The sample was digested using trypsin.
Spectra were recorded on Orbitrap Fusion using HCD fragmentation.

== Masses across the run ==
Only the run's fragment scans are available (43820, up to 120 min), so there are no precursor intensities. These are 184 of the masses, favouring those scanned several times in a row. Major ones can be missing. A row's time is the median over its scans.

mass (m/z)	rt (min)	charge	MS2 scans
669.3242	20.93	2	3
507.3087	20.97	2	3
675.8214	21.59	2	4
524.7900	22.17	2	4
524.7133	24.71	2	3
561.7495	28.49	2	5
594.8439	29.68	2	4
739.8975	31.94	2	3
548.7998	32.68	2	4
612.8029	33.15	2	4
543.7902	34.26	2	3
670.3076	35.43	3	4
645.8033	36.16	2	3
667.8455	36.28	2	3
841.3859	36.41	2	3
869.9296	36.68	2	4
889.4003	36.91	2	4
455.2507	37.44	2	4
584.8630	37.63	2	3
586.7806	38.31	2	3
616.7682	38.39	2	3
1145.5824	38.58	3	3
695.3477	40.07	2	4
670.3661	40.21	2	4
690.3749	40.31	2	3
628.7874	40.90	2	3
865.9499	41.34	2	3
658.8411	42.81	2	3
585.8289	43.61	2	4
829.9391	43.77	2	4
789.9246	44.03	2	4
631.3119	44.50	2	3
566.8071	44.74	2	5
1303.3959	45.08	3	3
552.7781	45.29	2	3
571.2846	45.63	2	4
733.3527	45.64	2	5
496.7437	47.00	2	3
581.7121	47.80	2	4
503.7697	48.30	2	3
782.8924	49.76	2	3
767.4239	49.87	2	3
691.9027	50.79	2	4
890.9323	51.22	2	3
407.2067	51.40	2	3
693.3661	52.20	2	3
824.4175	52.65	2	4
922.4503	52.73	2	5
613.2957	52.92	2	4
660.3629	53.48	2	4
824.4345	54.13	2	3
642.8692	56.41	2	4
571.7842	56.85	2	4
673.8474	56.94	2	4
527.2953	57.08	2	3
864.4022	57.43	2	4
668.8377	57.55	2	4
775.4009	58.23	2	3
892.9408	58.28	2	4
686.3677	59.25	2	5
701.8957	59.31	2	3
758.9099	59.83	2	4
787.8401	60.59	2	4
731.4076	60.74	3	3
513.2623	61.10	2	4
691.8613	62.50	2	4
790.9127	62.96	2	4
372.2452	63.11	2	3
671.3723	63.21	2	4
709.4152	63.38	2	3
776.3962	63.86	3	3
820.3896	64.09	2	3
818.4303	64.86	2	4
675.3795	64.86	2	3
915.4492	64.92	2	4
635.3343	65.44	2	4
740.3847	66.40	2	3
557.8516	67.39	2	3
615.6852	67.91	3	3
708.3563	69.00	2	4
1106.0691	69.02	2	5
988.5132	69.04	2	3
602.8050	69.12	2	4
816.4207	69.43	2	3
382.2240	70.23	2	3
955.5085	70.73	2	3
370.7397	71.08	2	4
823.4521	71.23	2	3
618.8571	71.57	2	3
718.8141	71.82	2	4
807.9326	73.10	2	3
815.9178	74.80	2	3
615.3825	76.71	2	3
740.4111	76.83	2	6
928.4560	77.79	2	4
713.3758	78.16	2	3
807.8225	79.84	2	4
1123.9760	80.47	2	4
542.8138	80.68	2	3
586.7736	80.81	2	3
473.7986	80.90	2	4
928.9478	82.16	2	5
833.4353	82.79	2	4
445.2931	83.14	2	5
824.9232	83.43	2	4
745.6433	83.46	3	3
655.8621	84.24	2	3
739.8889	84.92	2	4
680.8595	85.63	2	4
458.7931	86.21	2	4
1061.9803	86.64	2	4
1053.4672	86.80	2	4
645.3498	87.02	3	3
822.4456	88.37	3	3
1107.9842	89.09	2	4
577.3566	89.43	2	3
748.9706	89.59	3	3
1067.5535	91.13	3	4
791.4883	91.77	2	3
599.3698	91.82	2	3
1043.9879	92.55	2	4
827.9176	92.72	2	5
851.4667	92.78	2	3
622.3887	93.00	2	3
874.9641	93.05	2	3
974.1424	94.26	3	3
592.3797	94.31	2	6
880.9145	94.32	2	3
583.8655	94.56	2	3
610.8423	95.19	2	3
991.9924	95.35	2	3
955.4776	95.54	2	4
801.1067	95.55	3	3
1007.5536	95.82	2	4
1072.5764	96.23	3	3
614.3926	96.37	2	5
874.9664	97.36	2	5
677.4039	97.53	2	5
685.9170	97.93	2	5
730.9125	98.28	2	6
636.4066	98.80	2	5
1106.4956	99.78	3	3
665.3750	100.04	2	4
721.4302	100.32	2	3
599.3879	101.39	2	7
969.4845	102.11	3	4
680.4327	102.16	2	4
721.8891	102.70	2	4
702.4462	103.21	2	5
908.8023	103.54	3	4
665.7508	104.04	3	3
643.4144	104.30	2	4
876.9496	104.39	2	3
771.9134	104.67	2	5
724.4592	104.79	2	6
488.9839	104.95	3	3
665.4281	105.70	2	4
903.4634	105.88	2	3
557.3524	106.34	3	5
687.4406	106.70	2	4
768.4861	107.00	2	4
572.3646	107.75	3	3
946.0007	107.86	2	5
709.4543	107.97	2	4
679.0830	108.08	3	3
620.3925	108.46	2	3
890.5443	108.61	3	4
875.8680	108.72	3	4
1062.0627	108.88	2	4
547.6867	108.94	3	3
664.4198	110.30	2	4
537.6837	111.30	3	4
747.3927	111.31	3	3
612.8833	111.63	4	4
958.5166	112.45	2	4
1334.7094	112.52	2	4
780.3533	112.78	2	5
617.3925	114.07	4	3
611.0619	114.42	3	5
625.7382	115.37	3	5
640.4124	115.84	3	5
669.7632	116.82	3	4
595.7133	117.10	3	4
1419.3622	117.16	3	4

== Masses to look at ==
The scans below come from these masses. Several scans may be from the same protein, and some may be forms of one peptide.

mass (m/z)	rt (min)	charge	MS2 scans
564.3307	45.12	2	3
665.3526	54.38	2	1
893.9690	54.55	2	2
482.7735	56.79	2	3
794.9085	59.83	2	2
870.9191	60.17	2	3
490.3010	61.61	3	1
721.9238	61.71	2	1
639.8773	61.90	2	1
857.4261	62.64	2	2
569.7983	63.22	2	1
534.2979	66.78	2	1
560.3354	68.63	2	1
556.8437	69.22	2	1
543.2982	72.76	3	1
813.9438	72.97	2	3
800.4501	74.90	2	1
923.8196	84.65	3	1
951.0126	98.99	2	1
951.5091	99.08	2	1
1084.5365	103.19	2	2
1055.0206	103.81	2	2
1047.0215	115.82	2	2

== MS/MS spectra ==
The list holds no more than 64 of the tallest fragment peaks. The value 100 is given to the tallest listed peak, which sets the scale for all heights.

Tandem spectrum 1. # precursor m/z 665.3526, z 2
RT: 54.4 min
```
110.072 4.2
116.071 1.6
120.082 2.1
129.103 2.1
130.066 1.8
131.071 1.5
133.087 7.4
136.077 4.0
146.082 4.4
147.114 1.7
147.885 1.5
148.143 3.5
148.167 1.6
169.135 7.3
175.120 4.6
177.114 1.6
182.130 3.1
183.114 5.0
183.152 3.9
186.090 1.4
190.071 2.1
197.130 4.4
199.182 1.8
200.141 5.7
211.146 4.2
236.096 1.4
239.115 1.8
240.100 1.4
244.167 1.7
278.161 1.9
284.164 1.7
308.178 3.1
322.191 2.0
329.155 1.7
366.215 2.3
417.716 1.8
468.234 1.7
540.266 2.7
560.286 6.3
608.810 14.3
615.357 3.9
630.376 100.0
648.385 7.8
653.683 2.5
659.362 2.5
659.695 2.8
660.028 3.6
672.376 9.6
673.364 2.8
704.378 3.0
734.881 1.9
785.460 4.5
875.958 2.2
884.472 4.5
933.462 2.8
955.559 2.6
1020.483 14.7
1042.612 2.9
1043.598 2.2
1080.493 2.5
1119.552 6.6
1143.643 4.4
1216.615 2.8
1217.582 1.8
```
Likeliest peptide: IPVSNDLETWR
Certainty: almost certain, 98%
Fragment ions: 175.120 y1, 183.152 a2, 211.146 b2, 560.286 y9²⁺, 608.810 y10²⁺, 704.378 y5, 933.462 y7, 1020.483 y8, 1119.552 y9, 1216.615 y10

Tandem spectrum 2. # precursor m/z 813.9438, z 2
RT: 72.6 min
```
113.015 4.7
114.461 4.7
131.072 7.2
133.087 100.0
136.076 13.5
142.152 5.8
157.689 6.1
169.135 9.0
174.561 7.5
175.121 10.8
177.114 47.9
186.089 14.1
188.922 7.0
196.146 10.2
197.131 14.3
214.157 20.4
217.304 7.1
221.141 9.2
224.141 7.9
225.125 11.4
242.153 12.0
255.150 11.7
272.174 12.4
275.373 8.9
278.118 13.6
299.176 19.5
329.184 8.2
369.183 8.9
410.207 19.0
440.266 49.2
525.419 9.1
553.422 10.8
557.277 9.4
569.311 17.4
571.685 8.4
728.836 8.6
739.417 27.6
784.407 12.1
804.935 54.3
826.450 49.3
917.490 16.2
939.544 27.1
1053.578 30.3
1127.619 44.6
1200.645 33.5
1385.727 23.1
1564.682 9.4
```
Likeliest peptide: QLGQFNLSGIEPAPR
Certainty: almost certain, 99%
Fragment ions: 175.121 y1, 186.089 int GQ, 214.157 a2, 224.141 b2-H2O, 225.125 b2-NH3, 242.153 b2, 255.150 y2-NH3, 272.174 y2, 299.176 b3, 410.207 b4-NH3, 440.266 y4, 557.277 b5-NH3, 569.311 y5, 739.417 y7, 784.407 b7-NH3, 804.935 precursor-H2O²⁺, 826.450 y8, 939.544 y9, 1053.578 y10, 1200.645 y11, 1385.727 y13

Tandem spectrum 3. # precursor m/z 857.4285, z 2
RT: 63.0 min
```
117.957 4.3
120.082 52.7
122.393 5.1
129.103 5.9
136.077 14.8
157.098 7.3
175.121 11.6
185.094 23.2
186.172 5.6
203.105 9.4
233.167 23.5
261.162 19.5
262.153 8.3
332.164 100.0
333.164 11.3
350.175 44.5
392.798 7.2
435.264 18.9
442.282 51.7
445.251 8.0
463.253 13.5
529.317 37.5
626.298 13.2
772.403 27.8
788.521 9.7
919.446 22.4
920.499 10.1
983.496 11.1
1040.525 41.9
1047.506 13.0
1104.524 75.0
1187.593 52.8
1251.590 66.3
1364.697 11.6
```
Likeliest peptide: TTFIFGQM[Oxidation]NESPGLR
Certainty: almost certain, 99%
Fragment ions: 120.082 imm. F, 175.121 y1, 185.094 b2-H2O, 203.105 b2, 233.167 int FI-CO, 261.162 int FI, 332.164 b3-H2O, 350.175 b3, 435.264 a4, 442.282 y4, 445.251 b4-H2O, 463.253 b4, 529.317 y5, 626.298 y11²⁺, 772.403 y7, 919.446 y8, 983.496 y9-CH4SO, 1040.525 y10-CH4SO, 1047.506 y9, 1104.524 y10, 1187.593 y11-CH4SO, 1251.590 y11, 1364.697 y12

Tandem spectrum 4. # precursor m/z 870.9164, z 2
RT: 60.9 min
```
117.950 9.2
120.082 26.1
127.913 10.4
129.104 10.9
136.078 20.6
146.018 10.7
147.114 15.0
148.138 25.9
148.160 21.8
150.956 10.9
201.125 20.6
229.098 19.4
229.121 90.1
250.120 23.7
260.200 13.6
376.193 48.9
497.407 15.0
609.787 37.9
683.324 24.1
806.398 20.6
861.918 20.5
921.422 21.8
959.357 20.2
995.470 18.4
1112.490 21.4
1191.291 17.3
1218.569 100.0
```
Likeliest peptide: VEFFPAEDENSTDIK
Certainty: almost certain, 99%
Fragment ions: 120.082 imm. F, 129.104 y1-H2O, 147.114 y1, 201.125 a2, 229.121 b2, 260.200 y2, 376.193 b3, 609.787 y11²⁺, 683.324 y12²⁺, 806.398 y7, 861.918 precursor-H2O²⁺, 921.422 y8, 1218.569 y11

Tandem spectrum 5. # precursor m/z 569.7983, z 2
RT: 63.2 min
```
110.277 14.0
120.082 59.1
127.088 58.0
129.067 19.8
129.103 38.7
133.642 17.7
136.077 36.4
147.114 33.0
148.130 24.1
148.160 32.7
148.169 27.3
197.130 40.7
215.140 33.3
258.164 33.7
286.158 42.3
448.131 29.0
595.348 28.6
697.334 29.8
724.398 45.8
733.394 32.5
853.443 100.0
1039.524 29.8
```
Likeliest peptide: VWEEFTSLK
Certainty: almost certain, 99%
Fragment ions: 120.082 imm. F, 129.103 y1-H2O, 147.114 y1, 258.164 a2, 286.158 b2, 595.348 y5, 724.398 y6, 853.443 y7, 1039.524 y8

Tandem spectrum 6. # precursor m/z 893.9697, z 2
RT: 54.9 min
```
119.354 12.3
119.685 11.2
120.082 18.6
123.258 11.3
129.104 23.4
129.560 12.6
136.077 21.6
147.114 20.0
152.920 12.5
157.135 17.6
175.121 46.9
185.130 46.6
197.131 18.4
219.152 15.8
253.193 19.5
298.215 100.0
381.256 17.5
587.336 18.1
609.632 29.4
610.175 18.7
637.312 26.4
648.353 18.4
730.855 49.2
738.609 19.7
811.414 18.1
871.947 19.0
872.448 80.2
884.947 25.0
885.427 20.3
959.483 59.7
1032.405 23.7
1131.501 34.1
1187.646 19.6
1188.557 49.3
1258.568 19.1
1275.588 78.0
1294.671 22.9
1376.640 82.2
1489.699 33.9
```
Likeliest peptide: IAILTSGGDSPGMNNAIR
Certainty: almost certain, 99%
Fragment ions: 157.135 a2, 175.121 y1, 185.130 b2, 298.215 b3, 587.336 y5, 872.448 y8, 959.483 y9, 1188.557 y12, 1258.568 y13-NH3, 1275.588 y13, 1376.640 y14

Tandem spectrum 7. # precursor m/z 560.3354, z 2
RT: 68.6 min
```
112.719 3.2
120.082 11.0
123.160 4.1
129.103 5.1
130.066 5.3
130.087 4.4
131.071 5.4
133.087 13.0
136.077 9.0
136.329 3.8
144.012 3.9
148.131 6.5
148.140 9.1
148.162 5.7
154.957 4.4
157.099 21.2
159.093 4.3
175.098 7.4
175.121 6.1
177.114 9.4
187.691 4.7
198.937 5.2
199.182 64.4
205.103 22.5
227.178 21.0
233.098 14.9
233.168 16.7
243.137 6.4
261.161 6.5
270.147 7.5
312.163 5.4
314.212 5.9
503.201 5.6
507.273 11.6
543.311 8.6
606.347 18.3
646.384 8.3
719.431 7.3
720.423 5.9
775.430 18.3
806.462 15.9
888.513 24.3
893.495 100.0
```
Likeliest peptide: LISSLVNFAR
Certainty: almost certain, 99%
Fragment ions: 120.082 imm. F, 175.121 y1, 199.182 a2, 227.178 b2, 314.212 b3, 507.273 y4, 606.347 y5, 719.431 y6, 806.462 y7, 893.495 y8

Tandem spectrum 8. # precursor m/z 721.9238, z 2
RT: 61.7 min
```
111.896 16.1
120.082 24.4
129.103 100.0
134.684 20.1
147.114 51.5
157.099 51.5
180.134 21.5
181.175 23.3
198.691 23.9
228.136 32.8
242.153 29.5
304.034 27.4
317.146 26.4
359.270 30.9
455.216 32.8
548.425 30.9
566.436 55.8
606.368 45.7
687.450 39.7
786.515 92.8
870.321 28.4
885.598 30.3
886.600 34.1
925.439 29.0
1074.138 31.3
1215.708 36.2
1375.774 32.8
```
Likeliest peptide: GVASDQVVNTLLVK
Certainty: highly likely, 90%
Fragment ions: 129.103 a2, 147.114 y1, 157.099 b2, 228.136 b3, 359.270 y3, 687.450 y6, 786.515 y7, 1215.708 y11

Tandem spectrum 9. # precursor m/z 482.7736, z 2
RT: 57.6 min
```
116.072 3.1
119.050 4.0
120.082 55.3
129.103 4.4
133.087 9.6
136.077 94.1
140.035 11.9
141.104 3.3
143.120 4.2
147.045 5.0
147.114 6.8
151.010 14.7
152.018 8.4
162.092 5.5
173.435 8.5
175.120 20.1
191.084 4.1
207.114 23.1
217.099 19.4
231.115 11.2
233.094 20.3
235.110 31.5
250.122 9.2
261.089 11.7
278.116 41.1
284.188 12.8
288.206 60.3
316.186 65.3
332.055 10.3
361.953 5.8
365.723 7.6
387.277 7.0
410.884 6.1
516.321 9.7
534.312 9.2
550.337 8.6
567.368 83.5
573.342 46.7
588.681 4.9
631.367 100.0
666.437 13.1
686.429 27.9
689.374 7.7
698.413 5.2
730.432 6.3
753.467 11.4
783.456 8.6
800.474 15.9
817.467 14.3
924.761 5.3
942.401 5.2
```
Likeliest peptide: FSVPM[Oxidation]VLR
Certainty: almost certain, 99%
Fragment ions: 120.082 imm. F, 175.120 y1, 207.114 a2, 217.099 b2-H2O, 235.110 b2, 284.188 y5-CH4SO²⁺, 288.206 y2, 316.186 y5²⁺, 365.723 y6²⁺, 387.277 y3, 534.312 y4, 567.368 y5-CH4SO, 631.367 y5, 666.437 y6-CH4SO, 730.432 y6, 753.467 y7-CH4SO, 817.467 y7
Apparently also in the isolation window: YNLGLDLR, charge 2, m/z 482.27; its peaks: 278.116 b2, 516.321 y4, 573.342 y5, 686.429 y6, 800.474 y7

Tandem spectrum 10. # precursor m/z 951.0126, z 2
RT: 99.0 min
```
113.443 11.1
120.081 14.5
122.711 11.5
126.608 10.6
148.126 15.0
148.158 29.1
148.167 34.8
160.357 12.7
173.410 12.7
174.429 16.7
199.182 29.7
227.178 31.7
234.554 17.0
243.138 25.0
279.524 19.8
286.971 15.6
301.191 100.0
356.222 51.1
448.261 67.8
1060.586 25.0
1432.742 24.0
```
Likeliest peptide: LLEIEDQLEEAAVFPGK
Certainty: highly likely, 90%
Fragment ions: 120.081 imm. F, 199.182 a2, 227.178 b2, 243.138 int LE, 301.191 y3, 356.222 b3, 448.261 y4, 1060.586 y10

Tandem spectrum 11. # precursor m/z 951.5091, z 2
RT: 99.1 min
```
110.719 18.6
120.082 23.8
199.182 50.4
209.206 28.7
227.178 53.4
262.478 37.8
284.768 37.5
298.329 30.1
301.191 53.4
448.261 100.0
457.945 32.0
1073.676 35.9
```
Likeliest peptide: LLEIEDQLEEAAVFPGK selected as M+1
Certainty: about even, 60%
Fragment ions: 120.082 imm. F, 199.182 a2, 227.178 b2, 301.191 y3, 448.261 y4

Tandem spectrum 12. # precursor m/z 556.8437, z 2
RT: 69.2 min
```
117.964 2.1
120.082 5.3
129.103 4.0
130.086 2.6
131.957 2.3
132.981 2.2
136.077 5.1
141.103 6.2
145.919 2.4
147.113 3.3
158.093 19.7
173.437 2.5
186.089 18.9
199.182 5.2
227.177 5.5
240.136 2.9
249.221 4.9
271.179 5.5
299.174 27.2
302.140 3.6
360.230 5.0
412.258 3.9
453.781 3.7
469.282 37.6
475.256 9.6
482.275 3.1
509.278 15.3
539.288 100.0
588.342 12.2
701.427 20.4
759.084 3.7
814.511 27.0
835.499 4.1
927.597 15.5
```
Likeliest peptide: NALLLLDNVK
Certainty: almost certain, 99%
Fragment ions: 129.103 y1-H2O, 130.086 y1-NH3, 147.113 y1, 158.093 a2, 186.089 b2, 199.182 int LL-CO, 227.177 int LL, 271.179 a3, 299.174 b3, 360.230 y3, 412.258 b4, 475.256 y4, 588.342 y5, 701.427 y6, 814.511 y7, 927.597 y8

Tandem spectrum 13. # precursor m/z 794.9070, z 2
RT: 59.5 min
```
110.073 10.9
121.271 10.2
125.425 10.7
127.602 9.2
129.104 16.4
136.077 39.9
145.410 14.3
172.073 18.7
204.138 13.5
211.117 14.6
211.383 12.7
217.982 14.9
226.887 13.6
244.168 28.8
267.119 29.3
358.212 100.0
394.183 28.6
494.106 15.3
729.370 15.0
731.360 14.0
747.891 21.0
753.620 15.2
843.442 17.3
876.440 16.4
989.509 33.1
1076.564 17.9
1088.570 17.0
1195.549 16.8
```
Likeliest peptide: GNLDTVFIDNAAPGGK
Certainty: highly likely, 90%
Fragment ions: 129.104 y1-H2O, 172.073 b2, 204.138 y2, 358.212 y4, 729.370 b7-H2O, 843.442 b8-NH3, 989.509 y10, 1088.570 y11

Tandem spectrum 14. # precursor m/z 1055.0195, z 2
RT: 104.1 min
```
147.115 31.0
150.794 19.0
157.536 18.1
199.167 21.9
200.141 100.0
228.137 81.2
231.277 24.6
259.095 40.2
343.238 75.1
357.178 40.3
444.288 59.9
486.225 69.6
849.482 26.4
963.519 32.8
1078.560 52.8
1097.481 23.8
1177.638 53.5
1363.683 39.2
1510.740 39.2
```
Likeliest peptide: NIEELM[Oxidation]DAVDNYIETPVK
Certainty: almost certain, 99%
Fragment ions: 147.115 y1, 200.141 a2, 228.137 b2, 259.095 int EE, 343.238 y3, 357.178 b3, 444.288 y4, 486.225 b4, 849.482 y7, 963.519 y8, 1078.560 y9, 1177.638 y10, 1363.683 y12, 1510.740 y13

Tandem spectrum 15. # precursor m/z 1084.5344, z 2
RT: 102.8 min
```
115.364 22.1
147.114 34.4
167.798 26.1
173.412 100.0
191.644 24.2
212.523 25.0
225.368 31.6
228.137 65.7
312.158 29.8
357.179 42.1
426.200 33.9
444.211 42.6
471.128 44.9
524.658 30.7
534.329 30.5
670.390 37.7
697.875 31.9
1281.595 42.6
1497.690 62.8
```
Likeliest peptide: NLESLLSETNDSINEDFVK selected as M+1
Certainty: highly likely, 90%
Fragment ions: 147.114 y1, 228.137 b2, 357.179 b3, 426.200 b4-H2O, 444.211 b4, 670.390 b6, 1281.595 y11, 1497.690 y13

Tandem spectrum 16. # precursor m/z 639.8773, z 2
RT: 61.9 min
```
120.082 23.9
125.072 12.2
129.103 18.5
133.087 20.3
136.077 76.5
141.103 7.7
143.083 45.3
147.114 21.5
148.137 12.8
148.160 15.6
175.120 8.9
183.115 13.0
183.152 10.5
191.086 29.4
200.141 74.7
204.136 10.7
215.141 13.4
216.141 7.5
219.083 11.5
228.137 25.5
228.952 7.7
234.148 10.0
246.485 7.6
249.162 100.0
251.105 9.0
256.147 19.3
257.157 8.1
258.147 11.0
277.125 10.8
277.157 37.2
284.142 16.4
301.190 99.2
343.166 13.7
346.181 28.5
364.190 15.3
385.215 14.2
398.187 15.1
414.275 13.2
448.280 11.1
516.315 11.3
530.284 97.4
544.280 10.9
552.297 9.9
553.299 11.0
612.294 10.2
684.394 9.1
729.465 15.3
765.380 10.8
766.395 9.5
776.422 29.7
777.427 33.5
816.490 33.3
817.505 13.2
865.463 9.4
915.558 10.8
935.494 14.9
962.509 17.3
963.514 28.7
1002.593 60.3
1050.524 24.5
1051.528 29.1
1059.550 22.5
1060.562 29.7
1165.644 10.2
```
Likeliest peptide: LYSVSTLTLPGK
Certainty: almost certain, 99%
Fragment ions: 129.103 y1-H2O, 136.077 imm. Y, 147.114 y1, 204.136 y2, 249.162 a2, 277.157 b2, 301.190 y3, 346.181 b3-H2O, 364.190 b3, 414.275 y4, 816.490 y8, 915.558 y9, 1002.593 y10
Apparently also in the isolation window: NLDAVDVFEQK, charge 2, m/z 639.33; its peaks: 228.137 b2, 343.166 b3, 765.380 y6, 935.494 y8, 1050.524 y9

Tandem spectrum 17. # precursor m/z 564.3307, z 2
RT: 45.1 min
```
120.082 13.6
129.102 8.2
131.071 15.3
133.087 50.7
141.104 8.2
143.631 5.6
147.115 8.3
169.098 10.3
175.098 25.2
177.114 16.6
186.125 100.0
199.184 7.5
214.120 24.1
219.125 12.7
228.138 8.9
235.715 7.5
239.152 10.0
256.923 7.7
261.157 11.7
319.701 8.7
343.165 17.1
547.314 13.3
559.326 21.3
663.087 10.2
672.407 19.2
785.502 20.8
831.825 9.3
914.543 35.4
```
Likeliest peptide: NVELINLANK
Certainty: almost certain, 99%
Fragment ions: 129.102 y1-H2O, 147.115 y1, 186.125 a2, 214.120 b2, 228.138 int IN, 261.157 y2, 343.165 b3, 559.326 y5, 672.407 y6, 785.502 y7, 914.543 y8

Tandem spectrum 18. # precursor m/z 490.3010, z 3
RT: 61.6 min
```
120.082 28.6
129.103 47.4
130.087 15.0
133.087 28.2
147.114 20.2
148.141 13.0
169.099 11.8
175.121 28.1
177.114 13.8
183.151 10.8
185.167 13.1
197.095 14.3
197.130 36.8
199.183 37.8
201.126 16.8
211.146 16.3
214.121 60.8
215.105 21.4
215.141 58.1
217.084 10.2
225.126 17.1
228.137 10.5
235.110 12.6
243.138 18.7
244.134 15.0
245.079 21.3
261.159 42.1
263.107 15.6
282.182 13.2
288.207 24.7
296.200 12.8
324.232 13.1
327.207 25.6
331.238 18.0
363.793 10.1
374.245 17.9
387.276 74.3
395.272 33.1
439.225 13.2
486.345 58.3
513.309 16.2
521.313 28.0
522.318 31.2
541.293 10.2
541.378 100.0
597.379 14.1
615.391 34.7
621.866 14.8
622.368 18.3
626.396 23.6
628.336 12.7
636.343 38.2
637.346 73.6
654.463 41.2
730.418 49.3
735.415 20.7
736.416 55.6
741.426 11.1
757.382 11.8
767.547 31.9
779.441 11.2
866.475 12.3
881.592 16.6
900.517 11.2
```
Likeliest peptide: ILKDVGLDEVVLR
Certainty: almost certain, 99%
Fragment ions: 175.121 y1, 199.183 a2, 288.207 y2, 387.276 y3, 486.345 y4, 597.379 y5-H2O, 615.391 y5, 621.866 y11²⁺, 622.368 y11²⁺ M+1, 626.396 b6, 730.418 y6, 900.517 y8

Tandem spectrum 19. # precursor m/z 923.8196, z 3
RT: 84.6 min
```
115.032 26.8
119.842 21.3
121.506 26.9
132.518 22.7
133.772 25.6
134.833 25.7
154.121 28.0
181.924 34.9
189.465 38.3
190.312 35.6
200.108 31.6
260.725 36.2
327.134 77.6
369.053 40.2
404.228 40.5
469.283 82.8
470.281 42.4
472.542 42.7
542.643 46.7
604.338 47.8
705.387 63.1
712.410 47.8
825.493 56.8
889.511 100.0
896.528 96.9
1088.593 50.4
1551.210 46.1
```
Likeliest peptide: KN[Deamidated]NLAAVLAPNDEMAQQAAITSIEQK
Certainty: about even, 40%
Close rivals: KNN[Deamidated]LAAVLAPNDEMAQQAAITSIEQK [less likely, 35%]
Fragment ions for the first candidate: 327.134 int PND, 604.338 y5, 705.387 y6, 712.410 b7, 825.493 b8, 889.511 y8, 896.528 b9

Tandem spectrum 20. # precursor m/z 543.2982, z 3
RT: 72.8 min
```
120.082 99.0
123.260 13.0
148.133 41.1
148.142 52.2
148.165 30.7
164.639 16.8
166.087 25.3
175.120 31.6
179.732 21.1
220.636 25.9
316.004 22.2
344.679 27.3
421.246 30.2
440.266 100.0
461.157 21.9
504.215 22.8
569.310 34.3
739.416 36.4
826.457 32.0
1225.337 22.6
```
Likeliest peptide: QLGQFNLSGIEPAPR selected as M+1
Certainty: highly likely, 90%
Fragment ions: 120.082 imm. F, 175.120 y1, 220.636 y4²⁺, 440.266 y4, 569.310 y5, 739.416 y7, 826.457 y8

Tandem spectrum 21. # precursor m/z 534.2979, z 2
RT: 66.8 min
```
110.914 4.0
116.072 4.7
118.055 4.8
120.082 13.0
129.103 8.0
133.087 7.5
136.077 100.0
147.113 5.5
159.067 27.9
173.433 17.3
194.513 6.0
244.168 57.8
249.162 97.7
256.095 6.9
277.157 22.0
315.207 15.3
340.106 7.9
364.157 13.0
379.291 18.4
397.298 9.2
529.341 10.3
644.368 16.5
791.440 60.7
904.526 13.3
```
Likeliest peptide: YLFDTLAPK
Certainty: almost certain, 99%
Fragment ions: 120.082 imm. F, 129.103 y1-H2O, 136.077 imm. Y, 147.113 y1, 244.168 y2, 249.162 a2, 277.157 b2, 315.207 y3, 364.157 int FDT, 529.341 y5, 644.368 y6, 791.440 y7, 904.526 y8

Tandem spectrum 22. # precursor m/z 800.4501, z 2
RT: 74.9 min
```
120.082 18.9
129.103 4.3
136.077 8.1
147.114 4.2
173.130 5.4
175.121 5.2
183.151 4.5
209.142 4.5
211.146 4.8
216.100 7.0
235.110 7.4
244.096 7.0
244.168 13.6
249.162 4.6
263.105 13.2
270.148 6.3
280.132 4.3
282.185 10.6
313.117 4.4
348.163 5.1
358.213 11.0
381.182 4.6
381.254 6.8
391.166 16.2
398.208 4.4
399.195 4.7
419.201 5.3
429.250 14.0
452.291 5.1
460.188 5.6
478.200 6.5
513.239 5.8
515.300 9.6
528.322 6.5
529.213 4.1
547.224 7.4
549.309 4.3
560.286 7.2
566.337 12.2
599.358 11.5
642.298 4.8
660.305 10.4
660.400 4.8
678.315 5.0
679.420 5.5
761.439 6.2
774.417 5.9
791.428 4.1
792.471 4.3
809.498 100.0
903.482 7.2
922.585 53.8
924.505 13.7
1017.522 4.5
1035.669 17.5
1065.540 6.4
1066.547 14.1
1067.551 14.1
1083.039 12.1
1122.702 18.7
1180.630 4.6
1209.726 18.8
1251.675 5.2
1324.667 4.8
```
Likeliest peptide: FDQSSILPIAVANPK
Certainty: almost certain, 99%
Fragment ions: 120.082 imm. F, 129.103 y1-H2O, 147.114 y1, 183.151 int LP-CO, 211.146 int LP, 216.100 int QS, 235.110 a2, 244.096 int DQ, 244.168 y2, 263.105 b2, 282.185 int PIA, 358.213 y3, 381.254 int PIAV, 391.166 b3, 429.250 y4, 452.291 int PIAVA, 460.188 b4-H2O, 478.200 b4, 528.322 y5, 547.224 b5-H2O, 566.337 int PIAVAN, 599.358 y6, 660.305 b6-H2O, 660.400 y13-H2O²⁺, 678.315 b6, 792.471 y8-NH3, 809.498 y8, 922.585 y9, 1035.669 y10, 1122.702 y11, 1209.726 y12

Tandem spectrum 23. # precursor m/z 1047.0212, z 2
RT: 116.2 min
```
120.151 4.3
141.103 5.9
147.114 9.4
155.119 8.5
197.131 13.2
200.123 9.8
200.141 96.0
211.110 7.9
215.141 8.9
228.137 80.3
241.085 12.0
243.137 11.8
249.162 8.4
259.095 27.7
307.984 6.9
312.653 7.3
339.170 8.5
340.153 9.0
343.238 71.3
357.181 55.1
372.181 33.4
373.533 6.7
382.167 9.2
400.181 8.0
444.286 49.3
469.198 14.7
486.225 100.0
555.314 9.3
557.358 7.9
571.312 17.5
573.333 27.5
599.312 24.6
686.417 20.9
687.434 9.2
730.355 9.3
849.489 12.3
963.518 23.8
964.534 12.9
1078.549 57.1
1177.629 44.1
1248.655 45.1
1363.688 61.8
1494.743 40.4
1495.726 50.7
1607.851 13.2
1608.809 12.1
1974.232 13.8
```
Relative to scan 14, the neutral mass is about 16.00 Da lighter. Shared peaks include that scan's y1, y3, y4, y7, y8, y9, y10 and y12. Shifted by that mass: scan 14's y13 to 1494.743.
Likeliest peptide: NIEELMDAVDNYIETPVK
Certainty: almost certain, 99%
Fragment ions: 147.114 y1, 197.131 int PV, 200.141 a2, 211.110 b2-NH3, 215.141 int IE-CO, 228.137 b2, 241.085 int EE-H2O, 243.137 int IE, 259.095 int EE, 339.170 b3-H2O, 340.153 b3-NH3, 343.238 y3, 357.181 b3, 372.181 int IEE, 444.286 y4, 469.198 b4-NH3, 486.225 b4, 555.314 y5-H2O, 571.312 a5, 573.333 y5, 599.312 b5, 686.417 y6, 730.355 b6, 849.489 y7, 963.518 y8, 1078.549 y9, 1177.629 y10, 1248.655 y11, 1363.688 y12, 1494.743 y13

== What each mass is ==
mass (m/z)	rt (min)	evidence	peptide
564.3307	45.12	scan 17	NVELINLANK
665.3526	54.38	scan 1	IPVSNDLETWR
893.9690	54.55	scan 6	IAILTSGGDSPGMNNAIR
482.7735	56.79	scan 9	FSVPM[Oxidation]VLR
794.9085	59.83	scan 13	GNLDTVFIDNAAPGGK
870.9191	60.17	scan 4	VEFFPAEDENSTDIK
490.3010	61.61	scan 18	ILKDVGLDEVVLR
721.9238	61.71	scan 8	GVASDQVVNTLLVK
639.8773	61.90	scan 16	LYSVSTLTLPGK
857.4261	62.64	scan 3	TTFIFGQM[Oxidation]NESPGLR
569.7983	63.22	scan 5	VWEEFTSLK
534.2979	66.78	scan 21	YLFDTLAPK
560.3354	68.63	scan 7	LISSLVNFAR
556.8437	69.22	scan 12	NALLLLDNVK
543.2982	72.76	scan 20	QLGQFNLSGIEPAPR selected as M+1
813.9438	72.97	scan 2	QLGQFNLSGIEPAPR
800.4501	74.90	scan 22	FDQSSILPIAVANPK
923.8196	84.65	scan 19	KN[Deamidated]NLAAVLAPNDEMAQQAAITSIEQK (only a guess)
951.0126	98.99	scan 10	LLEIEDQLEEAAVFPGK
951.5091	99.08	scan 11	LLEIEDQLEEAAVFPGK selected as M+1 (uncertain)
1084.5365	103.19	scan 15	NLESLLSETNDSINEDFVK selected as M+1
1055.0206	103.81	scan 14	NIEELM[Oxidation]DAVDNYIETPVK
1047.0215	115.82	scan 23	NIEELMDAVDNYIETPVK